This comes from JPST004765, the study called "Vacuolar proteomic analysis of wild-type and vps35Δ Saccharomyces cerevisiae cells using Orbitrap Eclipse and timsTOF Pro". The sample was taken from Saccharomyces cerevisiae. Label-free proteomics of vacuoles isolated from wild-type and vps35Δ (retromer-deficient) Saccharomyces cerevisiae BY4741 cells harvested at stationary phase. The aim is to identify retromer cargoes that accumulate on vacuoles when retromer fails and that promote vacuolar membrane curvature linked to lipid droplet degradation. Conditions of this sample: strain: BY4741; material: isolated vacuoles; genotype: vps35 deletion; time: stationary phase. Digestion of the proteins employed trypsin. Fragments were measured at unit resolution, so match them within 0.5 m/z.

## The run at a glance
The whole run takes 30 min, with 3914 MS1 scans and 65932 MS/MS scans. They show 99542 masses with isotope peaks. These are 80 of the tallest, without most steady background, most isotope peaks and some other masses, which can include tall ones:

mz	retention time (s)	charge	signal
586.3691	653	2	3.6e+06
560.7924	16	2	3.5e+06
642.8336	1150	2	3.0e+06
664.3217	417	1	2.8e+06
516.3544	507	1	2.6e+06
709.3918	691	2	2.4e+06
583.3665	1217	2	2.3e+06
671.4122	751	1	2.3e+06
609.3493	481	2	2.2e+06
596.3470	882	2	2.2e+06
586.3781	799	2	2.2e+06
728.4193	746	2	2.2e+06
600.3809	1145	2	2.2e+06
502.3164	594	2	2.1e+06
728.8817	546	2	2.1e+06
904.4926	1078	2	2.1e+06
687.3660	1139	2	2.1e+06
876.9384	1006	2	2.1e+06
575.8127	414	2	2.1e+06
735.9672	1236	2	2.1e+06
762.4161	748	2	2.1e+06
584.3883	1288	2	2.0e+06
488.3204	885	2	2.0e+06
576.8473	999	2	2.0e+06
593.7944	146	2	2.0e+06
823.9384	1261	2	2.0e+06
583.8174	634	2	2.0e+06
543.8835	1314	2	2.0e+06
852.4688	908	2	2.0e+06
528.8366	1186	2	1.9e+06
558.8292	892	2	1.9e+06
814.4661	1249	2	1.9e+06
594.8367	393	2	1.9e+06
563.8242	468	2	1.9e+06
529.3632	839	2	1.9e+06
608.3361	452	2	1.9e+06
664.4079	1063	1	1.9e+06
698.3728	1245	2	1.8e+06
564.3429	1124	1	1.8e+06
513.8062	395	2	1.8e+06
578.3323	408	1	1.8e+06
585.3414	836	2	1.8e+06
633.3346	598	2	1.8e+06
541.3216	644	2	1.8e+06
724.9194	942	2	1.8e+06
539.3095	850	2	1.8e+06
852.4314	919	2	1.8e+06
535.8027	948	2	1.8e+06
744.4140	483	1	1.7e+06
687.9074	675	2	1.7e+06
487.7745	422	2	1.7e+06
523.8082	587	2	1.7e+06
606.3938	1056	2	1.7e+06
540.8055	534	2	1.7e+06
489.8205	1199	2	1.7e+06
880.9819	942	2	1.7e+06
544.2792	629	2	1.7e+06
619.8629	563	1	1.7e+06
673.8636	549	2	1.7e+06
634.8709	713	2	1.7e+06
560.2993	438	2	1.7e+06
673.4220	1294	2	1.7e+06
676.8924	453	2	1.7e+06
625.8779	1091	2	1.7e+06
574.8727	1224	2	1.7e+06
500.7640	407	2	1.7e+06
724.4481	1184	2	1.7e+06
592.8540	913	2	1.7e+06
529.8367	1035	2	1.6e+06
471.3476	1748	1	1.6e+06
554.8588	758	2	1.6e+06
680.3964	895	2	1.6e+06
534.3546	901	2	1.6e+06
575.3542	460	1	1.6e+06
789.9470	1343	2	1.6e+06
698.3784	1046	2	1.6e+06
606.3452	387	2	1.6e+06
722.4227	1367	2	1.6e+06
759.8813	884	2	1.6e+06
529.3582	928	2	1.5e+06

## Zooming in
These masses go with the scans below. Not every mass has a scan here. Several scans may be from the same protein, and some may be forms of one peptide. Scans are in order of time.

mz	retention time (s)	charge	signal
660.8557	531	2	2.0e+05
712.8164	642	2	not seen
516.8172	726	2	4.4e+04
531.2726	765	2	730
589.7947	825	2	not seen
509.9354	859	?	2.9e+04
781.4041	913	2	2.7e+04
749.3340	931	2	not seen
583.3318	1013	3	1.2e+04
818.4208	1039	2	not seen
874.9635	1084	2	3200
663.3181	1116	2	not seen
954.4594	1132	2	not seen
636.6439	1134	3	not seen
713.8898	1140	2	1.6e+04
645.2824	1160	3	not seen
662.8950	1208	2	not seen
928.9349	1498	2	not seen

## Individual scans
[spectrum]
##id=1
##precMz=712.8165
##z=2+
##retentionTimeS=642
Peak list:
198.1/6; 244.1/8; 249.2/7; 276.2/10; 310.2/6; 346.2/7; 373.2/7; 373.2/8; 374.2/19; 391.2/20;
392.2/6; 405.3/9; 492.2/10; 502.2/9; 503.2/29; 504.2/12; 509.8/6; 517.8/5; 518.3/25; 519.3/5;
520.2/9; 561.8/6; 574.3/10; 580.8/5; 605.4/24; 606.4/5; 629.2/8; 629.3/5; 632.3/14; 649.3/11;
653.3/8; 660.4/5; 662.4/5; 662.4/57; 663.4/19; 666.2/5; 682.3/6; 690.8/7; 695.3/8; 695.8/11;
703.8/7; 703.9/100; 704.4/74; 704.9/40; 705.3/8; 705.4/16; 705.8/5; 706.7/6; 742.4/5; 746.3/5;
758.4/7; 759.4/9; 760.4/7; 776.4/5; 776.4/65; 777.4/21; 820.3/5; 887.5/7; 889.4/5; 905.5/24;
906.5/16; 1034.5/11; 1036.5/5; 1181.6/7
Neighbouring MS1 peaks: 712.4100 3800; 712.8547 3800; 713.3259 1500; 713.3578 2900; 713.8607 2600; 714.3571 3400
Proposed peptide: QDFEENGSLERT
ID confidence: very high
Runners-up: none close
Annotation: 703.9: p-18^2, 776.4: y7, 662.4: y6, 503.2: b4-17, 518.3: y4, 605.4: y5, 905.5: y8, 777.4: y7 M+1, 391.2: b3, 663.4: y6 M+1, 374.2: b3-17, 906.5: y8 M+1, 632.3: b5-17, 504.2: b4-17 M+1, 649.3: b5, 1034.5: y9, 492.2: a4, 276.2: y2, 405.3: y3, 520.2: b4, 759.4: y7-17, 502.2: b4-18, 244.1: b2, 373.2: b3-18, 653.3: b11^2, 1181.6: y10, 758.4: y7-18, 887.5: y8-18, 392.2: b3 M+1, 517.8: y9^2, 820.3: b7, 746.3: b6-17, 519.3: y4 M+1, 889.4: b8-18, 606.4: y5 M+1

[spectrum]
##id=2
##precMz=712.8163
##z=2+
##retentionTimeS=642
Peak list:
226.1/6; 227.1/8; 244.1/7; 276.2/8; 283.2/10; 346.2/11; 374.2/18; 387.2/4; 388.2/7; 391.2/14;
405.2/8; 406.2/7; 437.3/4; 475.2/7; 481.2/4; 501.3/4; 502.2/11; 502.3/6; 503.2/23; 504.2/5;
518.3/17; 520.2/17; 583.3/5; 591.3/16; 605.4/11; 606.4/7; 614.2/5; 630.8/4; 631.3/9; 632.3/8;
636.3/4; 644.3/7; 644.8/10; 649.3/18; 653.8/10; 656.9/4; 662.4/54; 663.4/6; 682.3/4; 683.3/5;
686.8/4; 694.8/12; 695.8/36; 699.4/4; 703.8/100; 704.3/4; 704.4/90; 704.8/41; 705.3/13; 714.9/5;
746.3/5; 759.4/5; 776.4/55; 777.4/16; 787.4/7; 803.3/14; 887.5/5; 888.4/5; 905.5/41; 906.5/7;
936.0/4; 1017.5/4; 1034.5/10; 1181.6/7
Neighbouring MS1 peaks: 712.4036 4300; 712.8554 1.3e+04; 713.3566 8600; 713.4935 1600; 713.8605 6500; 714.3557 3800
Same precursor as scan 1 and at about the same time. Shared peaks include that scan's y3, y4, y5, y6, y7, y8, y9 and y10.
Proposed peptide: QDFEENGSLERT
ID confidence: very high
Runners-up: none close
Annotation: 703.8: p-18^2, 776.4: y7, 662.4: y6, 905.5: y8, 503.2: b4-17, 374.2: b3-17, 649.3: b5, 520.2: b4, 518.3: y4, 591.3: y10^2, 777.4: y7 M+1, 391.2: b3, 803.3: b7-17, 502.2: b4-18, 605.4: y5, 1034.5: y9, 631.3: b5-18, 276.2: y2, 405.2: y3, 227.1: b2-17, 388.2: y3-17, 1181.6: y10, 244.1: b2, 906.5: y8 M+1, 226.1: b2-18, 663.4: y6 M+1, 504.2: b4-17 M+1, 759.4: y7-17, 746.3: b6-17, 887.5: y8-18, 387.2: y3-18, 501.3: y4-17, 1017.5: y9-17

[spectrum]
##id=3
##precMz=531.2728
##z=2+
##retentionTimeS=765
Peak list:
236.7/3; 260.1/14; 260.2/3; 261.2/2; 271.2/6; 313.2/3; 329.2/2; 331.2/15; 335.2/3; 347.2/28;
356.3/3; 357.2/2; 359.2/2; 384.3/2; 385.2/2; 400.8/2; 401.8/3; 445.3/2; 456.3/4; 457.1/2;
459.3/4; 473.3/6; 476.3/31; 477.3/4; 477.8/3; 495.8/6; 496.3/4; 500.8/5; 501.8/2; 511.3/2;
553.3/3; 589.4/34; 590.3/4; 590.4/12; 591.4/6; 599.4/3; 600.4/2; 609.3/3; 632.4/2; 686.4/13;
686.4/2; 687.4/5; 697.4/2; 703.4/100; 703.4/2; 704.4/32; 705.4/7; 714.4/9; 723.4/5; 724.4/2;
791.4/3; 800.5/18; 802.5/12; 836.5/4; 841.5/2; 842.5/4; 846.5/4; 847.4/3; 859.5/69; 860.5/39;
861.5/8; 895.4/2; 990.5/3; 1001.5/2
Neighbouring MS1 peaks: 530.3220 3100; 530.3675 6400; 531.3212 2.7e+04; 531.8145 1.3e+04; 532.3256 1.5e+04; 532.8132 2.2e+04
Proposed peptide: AMGVNLETAR
ID confidence: very high
Runners-up: none close
Annotation: 703.4: y6, 859.5: y8, 860.5: y8 M+1, 589.4: y5, 476.3: y4, 347.2: y3, 331.2: a4, 260.1: b3, 686.4: y6-17, 802.5: y7, 495.8: y9^2, 473.3: b5, 456.3: b5-17, 842.5: y8-17, 477.3: y4 M+1, 590.3: y5 M+1, 459.3: y4-17, 990.5: y9, 401.8: y7^2, 445.3: a5, 697.4: b7-18, 359.2: b4, 841.5: y8-18

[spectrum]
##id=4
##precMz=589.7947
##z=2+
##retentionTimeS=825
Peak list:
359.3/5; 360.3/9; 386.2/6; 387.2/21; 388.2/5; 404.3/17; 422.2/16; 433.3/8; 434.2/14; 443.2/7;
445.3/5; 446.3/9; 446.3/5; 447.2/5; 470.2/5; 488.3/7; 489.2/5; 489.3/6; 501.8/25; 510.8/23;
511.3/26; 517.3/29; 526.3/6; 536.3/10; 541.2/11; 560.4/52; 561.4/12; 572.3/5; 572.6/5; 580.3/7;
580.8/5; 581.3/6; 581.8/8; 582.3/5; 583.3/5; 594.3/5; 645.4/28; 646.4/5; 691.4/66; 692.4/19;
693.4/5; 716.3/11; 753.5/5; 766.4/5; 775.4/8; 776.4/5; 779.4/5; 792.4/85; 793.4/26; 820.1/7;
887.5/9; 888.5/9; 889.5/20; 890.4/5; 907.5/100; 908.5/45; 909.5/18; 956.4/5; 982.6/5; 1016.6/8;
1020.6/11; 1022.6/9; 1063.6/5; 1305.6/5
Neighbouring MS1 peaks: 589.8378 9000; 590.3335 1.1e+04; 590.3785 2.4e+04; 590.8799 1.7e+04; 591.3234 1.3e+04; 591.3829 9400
Proposed peptide: SAIDTMNSIAR
ID confidence: very high
Runners-up: none close
Annotation: 907.5: y8, 792.4: y7, 691.4: y6, 560.4: y5, 908.5: y8 M+1, 793.4: y7 M+1, 501.8: y9-18^2, 510.8: y9^2, 387.2: b4, 889.5: y8-18, 692.4: y6 M+1, 561.4: y5 M+1, 1020.6: y9, 716.3: b7-17, 446.3: y4, 775.4: y7-17, 488.3: b5, 776.4: y7-17 M+1, 580.8: p-18^2, 388.2: b4 M+1, 470.2: b5-18

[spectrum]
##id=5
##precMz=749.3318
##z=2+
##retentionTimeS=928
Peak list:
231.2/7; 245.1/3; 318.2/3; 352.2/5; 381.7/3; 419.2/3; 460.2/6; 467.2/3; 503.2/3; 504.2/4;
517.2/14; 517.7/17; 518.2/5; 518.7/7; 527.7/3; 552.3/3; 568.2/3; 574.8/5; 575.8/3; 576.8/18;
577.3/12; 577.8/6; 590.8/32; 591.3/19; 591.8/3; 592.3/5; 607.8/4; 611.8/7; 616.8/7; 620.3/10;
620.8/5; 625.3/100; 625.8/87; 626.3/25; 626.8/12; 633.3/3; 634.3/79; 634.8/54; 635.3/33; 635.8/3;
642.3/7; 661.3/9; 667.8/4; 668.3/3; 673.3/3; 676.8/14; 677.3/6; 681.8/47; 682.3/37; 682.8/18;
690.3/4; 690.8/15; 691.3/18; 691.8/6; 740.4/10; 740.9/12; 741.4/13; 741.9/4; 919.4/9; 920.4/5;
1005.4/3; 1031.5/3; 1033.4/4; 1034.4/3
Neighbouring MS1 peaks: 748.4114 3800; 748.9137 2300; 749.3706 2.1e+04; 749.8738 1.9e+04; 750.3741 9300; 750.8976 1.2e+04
Proposed peptide: DVHDGHEENFSIV
ID confidence: very high
Runners-up: none close
Annotation: 634.3: b11^2, 590.8: b10^2, 690.8: b12^2, 517.2: b9^2, 740.4: p-18^2, 661.3: b6, 919.4: b8, 642.3: y11^2, 231.2: y2, 352.2: b3, 920.4: b8 M+1, 690.3: y6-18, 1033.4: b9, 318.2: y3, 1031.5: y9, 467.2: b4, 1005.4: a9, 1034.4: b9 M+1

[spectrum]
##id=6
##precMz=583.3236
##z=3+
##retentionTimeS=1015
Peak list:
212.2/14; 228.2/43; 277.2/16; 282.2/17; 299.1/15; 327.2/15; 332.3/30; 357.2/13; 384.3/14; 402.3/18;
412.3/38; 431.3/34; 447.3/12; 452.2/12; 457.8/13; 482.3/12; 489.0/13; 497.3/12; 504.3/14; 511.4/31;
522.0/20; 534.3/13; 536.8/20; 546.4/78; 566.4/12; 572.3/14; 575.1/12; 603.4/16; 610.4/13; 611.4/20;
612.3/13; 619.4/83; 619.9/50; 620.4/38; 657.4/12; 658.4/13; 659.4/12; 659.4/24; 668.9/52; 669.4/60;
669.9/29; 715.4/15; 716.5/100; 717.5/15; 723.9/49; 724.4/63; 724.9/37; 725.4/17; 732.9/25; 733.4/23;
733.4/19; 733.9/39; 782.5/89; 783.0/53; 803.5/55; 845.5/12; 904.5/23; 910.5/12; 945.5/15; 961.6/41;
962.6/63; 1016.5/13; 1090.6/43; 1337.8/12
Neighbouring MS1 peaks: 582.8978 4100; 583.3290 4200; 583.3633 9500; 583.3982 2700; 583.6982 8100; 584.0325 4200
Proposed peptide: AIVQVFEGTSGIDVK[Carbamidomethyl]K
ID confidence: moderate
Runners-up: AIVQVFEGTSGIDVKK[Carbamidomethyl] (very low)
The fragments leave the site open.
Annotation (first sequence): 716.5: y6, 782.5: y14^2, 619.4: y11^2, 546.4: y4, 803.5: y7, 668.9: y12^2, 1090.6: y10, 961.6: y9, 412.3: b4, 431.3: y3, 511.4: b5, 332.3: y2, 732.9: y13^2, 659.4: y5, 904.5: y8, 522.0: y14^3, 402.3: y7^2, 945.5: b9, 717.5: y6 M+1, 384.3: a4, 489.0: y13^3, 610.4: y11-18^2, 658.4: b6

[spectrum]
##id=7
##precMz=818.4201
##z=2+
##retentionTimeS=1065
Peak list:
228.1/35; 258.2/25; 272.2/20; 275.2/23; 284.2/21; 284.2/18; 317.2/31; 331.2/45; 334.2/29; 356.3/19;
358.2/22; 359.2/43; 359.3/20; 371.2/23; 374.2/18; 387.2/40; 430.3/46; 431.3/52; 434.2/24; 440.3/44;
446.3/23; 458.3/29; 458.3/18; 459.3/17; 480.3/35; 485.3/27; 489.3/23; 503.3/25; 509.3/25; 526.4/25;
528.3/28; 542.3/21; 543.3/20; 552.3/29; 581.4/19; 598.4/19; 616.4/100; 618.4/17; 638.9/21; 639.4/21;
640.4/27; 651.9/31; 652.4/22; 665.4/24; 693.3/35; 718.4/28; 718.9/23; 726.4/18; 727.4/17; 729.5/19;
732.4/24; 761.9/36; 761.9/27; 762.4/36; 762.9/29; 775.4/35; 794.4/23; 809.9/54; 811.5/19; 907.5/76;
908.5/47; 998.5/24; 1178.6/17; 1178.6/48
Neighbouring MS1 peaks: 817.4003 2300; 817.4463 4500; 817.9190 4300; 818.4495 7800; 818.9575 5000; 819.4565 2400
Proposed peptide: ISTGVSAIDTMNSIAR
ID confidence: moderate
Runners-up: none close
Annotation: 616.4: b7, 907.5: y8, 1178.6: y11, 908.5: y8 M+1, 430.3: a5, 331.2: a4, 440.3: b5-18, 359.2: y3 or b4, 761.9: y15^2, 228.1: y2-18, 775.4: y7-17, 458.3: b5, 718.4: y14^2, 446.3: y4, 284.2: b3-18, 542.3: y5-18, 639.4: y12^2, 598.4: b7-18, 729.5: b8

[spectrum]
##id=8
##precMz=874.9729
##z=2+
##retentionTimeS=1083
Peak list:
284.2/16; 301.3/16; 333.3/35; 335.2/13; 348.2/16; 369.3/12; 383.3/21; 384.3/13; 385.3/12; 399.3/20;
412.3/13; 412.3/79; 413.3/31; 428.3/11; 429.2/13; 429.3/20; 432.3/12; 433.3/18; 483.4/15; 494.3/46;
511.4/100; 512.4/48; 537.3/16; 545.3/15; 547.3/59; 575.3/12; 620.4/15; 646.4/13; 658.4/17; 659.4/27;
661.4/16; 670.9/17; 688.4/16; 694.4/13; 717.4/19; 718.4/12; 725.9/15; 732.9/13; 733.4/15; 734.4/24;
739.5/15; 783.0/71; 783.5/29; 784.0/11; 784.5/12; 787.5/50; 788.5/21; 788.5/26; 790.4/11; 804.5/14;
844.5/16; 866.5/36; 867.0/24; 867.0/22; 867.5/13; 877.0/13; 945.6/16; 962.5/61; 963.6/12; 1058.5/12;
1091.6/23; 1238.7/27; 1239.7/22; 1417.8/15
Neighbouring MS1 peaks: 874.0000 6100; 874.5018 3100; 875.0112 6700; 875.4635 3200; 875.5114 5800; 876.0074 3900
Proposed peptide: AIVQVFEGTSGIDVK[Carboxymethyl]K
ID confidence: moderate
Runners-up: AIVQVFEGTSGIDVKK[Carboxymethyl] (very low)
The fragments leave the site open.
Annotation (first sequence): 511.4: b5, 412.3: b4, 783.0: y14^2, 962.5: y9, 547.3: y4, 787.5: b7, 494.3: b5-17, 333.3: y2, 413.3: b4 M+1, 1238.7: y11, 1091.6: y10, 1239.7: y11 M+1, 788.5: b7 M+1, 717.4: y6, 658.4: b6, 284.2: b3, 945.6: b9, 844.5: b8, 733.4: y13^2, 483.4: a5, 804.5: y7, 963.6: y9 M+1, 432.3: y3

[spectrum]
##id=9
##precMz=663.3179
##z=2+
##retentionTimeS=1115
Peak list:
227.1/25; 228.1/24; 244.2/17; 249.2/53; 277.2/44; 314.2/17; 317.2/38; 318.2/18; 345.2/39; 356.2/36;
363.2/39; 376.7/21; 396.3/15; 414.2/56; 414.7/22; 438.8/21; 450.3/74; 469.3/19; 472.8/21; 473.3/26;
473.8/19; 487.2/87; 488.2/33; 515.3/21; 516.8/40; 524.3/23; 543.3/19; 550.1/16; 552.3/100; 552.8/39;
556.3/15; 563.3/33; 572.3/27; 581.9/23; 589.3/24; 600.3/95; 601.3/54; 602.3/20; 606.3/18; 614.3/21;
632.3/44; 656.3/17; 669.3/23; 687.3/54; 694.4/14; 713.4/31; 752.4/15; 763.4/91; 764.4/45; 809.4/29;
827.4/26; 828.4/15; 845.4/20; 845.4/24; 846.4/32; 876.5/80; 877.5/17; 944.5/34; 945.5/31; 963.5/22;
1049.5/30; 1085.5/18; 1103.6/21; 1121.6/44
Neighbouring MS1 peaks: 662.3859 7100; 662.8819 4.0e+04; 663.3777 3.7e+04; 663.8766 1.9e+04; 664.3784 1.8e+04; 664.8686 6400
Proposed peptide: IYPEEMISTGVS
ID confidence: very high
Runners-up: none close
Annotation: 763.4: b6, 876.5: b7, 450.3: y5, 249.2: a2, 764.4: b6 M+1, 277.2: b2, 632.3: b5, 1121.6: b10, 363.2: y4, 356.2: b3-18, 563.3: y6, 1049.5: y10, 963.5: b8, 614.3: b5-18, 1103.6: b10-18, 244.2: y3-18, 877.5: b7 M+1, 694.4: y7

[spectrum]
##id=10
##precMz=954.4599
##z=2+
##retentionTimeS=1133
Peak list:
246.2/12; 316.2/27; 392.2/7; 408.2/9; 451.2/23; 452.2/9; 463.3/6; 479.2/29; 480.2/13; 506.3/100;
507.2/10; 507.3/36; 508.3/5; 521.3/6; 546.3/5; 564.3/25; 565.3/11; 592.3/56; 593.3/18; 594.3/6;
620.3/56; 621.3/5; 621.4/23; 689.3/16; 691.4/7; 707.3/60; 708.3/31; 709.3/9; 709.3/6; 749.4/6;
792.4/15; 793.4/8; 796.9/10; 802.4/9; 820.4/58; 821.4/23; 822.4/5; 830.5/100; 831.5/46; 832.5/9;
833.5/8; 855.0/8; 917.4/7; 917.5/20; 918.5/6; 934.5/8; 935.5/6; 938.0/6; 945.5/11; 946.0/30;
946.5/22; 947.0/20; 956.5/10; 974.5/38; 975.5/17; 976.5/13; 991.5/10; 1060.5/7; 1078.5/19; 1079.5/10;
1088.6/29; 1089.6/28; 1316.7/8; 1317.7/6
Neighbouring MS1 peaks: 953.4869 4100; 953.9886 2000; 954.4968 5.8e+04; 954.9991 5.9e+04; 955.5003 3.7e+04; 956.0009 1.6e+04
Proposed peptide: AEDYLDINGSPINPYAR
ID confidence: very high
Runners-up: none close
Annotation: 506.3: y4, 830.5: y7, 707.3: b6, 820.4: b7, 592.3: b5, 620.3: y5, 831.5: y7 M+1, 974.5: y9, 708.3: b6 M+1, 479.2: b4, 1088.6: y10, 316.2: b3, 564.3: a5, 451.2: a4, 821.4: b7 M+1, 917.5: y8, 1078.5: b10, 593.3: b5 M+1, 975.5: y9 M+1, 689.3: b6-18, 792.4: a7, 246.2: y2, 945.5: p-18^2, 956.5: y9-18, 991.5: b9, 1079.5: b10 M+1, 507.2: y4 M+1, 796.9: y14^2, 802.4: b7-18, 934.5: b8, 1316.7: y12, 1060.5: b10-18, 392.2: y3-17, 918.5: y8 M+1, 935.5: b8 M+1, 1317.7: y12 M+1, 621.3: y5 M+1

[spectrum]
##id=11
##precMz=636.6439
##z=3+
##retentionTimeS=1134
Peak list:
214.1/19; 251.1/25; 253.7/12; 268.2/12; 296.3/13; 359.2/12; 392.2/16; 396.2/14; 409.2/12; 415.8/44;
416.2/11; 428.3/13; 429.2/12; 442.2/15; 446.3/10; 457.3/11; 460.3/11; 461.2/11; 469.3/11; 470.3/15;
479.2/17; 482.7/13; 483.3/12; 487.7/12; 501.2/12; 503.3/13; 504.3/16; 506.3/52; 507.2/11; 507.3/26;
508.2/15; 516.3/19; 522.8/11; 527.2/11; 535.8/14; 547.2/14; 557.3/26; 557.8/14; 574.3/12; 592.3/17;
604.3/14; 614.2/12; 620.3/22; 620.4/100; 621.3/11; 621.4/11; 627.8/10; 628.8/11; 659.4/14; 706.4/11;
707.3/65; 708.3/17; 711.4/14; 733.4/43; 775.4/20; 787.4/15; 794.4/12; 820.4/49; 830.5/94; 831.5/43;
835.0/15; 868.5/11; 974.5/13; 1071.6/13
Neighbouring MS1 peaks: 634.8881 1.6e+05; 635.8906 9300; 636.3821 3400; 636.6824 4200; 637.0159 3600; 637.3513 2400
The same neutral mass as scan 10, at another charge and at about the same time. Recurring here: that scan's b4, b5, b6, b7, y4, y5, y7 and y9.
Proposed peptide: AEDYLDINGSPINPYAR
ID confidence: very high
Runners-up: none close
Annotation: 620.4: y5, 830.5: y7, 707.3: b6, 506.3: y4, 820.4: b7, 415.8: y7^2, 733.4: y6, 831.5: y7 M+1, 479.2: b4, 592.3: b5, 708.3: b6 M+1, 392.2: y3-17, 974.5: y9, 1071.6: y10-17, 409.2: y3, 574.3: b5-18, 253.7: y4^2, 507.2: y4 M+1, 621.3: y5 M+1

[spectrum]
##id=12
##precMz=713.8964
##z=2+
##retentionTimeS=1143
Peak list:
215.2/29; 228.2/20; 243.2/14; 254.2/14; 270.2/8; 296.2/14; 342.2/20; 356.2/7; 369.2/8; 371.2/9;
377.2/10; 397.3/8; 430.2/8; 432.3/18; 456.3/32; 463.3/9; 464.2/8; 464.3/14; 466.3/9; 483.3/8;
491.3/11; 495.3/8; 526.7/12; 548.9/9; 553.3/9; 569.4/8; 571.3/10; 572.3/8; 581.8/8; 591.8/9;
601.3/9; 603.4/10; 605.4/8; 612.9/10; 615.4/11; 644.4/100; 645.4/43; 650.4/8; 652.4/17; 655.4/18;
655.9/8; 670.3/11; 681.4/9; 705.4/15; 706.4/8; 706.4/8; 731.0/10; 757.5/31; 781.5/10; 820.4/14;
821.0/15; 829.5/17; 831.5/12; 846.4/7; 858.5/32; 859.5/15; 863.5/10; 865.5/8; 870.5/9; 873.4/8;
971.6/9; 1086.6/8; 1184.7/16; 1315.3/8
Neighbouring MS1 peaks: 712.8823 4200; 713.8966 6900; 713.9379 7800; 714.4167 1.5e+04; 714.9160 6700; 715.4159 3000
Proposed peptide: EIVNLTLPDGTVR
ID confidence: very high
Runners-up: none close
Annotation: 644.4: y6, 645.4: y6 M+1, 456.3: b4, 858.5: y8, 757.5: y7, 215.2: a2, 342.2: b3, 432.3: y4, 652.4: b6-18, 1184.7: y11, 859.5: y8 M+1, 243.2: b2, 670.3: b6, 863.5: b8-17, 971.6: y9, 569.4: b5

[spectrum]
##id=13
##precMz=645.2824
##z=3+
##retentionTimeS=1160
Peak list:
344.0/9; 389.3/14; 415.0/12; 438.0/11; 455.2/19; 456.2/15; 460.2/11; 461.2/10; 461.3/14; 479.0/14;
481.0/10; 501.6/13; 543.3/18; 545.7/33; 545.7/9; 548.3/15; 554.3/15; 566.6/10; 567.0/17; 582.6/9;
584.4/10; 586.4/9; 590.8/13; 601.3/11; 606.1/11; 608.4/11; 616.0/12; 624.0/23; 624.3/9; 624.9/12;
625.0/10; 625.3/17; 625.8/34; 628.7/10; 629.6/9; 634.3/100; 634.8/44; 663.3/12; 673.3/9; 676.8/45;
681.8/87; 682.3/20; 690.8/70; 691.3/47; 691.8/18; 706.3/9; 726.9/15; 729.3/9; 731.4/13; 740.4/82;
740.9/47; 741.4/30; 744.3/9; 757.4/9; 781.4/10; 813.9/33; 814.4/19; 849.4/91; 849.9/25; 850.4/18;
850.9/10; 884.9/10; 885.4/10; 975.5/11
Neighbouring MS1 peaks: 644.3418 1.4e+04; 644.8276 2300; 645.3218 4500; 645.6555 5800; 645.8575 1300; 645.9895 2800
Relative to scan 5, this peptide measures about 436.18 Da heavier. Shared peaks include that scan's b10^2, b11^2 and b12^2.
Proposed peptide: DVHDGHEENFSIVFAAM[Oxidation]
ID confidence: very high
Runners-up: none close
Annotation: 634.3: b11^2, 849.4: b15^2, 681.8: b12-18^2, 740.4: b13^2, 690.8: b12^2, 813.9: b14^2, 455.2: y4, 554.3: y5, 590.8: b10^2, 460.2: b8^2, 884.9: b16^2

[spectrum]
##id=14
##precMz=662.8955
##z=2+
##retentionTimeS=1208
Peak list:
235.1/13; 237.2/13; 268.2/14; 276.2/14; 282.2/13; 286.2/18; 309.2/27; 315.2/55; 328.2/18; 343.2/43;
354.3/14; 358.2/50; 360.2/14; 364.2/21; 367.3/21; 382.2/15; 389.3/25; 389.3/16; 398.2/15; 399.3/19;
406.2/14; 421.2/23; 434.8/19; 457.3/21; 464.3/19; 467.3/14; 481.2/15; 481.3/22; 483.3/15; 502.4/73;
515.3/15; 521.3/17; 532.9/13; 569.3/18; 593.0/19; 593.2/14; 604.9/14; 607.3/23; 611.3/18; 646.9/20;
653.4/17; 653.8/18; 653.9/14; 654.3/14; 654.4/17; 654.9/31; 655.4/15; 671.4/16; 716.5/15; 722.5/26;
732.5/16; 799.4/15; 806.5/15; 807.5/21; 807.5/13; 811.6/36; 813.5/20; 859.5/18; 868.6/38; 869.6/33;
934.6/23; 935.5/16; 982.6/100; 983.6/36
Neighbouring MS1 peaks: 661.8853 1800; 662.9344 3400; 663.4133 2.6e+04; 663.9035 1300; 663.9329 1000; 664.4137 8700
Proposed peptide: VSGVNGPLVILEK
ID confidence: very high
Runners-up: none close
Annotation: 982.6: y9, 502.4: y4, 315.2: a4, 358.2: y6^2, 343.2: b4, 868.6: y8, 983.6: y9 M+1, 811.6: y7, 389.3: y3, 457.3: b5, 434.8: y8^2, 611.3: b7, 806.5: b9-17, 653.9: p-18^2, 276.2: y2

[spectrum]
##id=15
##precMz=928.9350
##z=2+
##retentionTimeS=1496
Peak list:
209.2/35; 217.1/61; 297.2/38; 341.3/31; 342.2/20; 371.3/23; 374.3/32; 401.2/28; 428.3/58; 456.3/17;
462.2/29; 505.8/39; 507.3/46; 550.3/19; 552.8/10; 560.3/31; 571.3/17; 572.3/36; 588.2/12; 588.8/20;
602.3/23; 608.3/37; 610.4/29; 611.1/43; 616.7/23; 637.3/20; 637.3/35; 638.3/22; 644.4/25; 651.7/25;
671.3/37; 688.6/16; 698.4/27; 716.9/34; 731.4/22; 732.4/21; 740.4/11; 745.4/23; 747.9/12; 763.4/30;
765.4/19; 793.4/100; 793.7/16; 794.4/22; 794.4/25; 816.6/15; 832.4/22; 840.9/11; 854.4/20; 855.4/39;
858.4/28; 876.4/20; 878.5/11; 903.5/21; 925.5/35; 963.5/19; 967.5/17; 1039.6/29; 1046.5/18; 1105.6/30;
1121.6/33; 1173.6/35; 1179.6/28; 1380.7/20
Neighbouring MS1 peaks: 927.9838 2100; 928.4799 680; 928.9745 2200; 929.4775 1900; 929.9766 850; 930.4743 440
Relative to scan 9, this peptide measures about 531.23 Da heavier. Shared peaks include that scan's b6, b7, b8 and b10.
Proposed peptide: IYPEEMISTGVSAIDTM
ID confidence: high
Runners-up: none close
Annotation: 793.4: y8, 637.3: y6, 1121.6: b10, 374.3: b3, 763.4: b6, 462.2: y4-17, 858.4: b7-18, 745.4: b6-18, 876.4: b7, 550.3: y5, 963.5: b8, 1046.5: b9-18

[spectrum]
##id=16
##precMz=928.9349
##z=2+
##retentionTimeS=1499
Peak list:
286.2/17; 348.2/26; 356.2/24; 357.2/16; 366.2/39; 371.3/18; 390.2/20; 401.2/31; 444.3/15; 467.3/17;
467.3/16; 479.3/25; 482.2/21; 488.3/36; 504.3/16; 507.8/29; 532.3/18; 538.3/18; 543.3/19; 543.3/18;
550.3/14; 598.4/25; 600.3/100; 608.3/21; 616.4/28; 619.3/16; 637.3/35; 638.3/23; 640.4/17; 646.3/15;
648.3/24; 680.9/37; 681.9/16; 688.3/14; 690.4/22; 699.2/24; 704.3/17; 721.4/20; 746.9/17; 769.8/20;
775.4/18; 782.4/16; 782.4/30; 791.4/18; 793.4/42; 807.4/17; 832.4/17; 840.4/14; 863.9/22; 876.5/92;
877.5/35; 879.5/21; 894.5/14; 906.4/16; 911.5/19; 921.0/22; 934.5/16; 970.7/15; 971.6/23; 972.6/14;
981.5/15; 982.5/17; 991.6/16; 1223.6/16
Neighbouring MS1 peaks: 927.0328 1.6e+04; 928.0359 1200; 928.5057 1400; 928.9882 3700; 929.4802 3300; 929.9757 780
The same precursor as scan 15 and at about the same time. Shared peaks include scan 15's b7, y5, y6 and y8.
Proposed peptide: IYPEEMISTGVSAIDTM
ID confidence: low
Runners-up: none close
Annotation: 876.5: b7, 793.4: y8, 366.2: y3, 637.3: y6, 877.5: b7 M+1, 348.2: y3-18, 479.3: y4, 356.2: b3-18, 532.3: y5-18, 775.4: y8-18, 619.3: y6-18, 981.5: y10, 550.3: y5, 894.5: y9

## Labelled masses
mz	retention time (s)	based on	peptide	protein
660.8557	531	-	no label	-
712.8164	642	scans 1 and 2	QDFEENGSLERT	VMA2
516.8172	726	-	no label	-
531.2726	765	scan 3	AMGVNLETAR	VMA2
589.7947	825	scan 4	SAIDTMNSIAR	VMA2
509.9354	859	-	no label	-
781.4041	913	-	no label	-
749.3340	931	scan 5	DVHDGHEENFSIV	VMA2
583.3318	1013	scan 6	AIVQVFEGTSGIDVK[Carbamidomethyl]K (uncertain)	VMA2, if the peptide is right
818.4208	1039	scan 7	ISTGVSAIDTMNSIAR (uncertain)	VMA2, if the peptide is right
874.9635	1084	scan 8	AIVQVFEGTSGIDVK[Carboxymethyl]K (uncertain)	VMA2, if the peptide is right
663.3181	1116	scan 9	IYPEEMISTGVS	VMA2
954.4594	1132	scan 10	AEDYLDINGSPINPYAR	VMA2
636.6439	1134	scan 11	AEDYLDINGSPINPYAR	VMA2
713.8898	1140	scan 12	EIVNLTLPDGTVR	VMA2
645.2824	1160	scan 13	DVHDGHEENFSIVFAAM[Oxidation]	VMA2
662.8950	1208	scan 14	VSGVNGPLVILEK	VMA2
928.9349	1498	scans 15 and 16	IYPEEMISTGVSAIDTM	VMA2

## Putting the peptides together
- Scans 1, 2, 3, 4, 5, 9, 10, 11, 12, 13, 14 and 15: 10 peptides of V-type proton ATPase subunit B (VMA2, P16140). These scans cover residues 31-43, 51-63, 128-166, 199-223 and 227-238 of its 517 residues. Scans 6, 7, 8 and 16 may belong here too.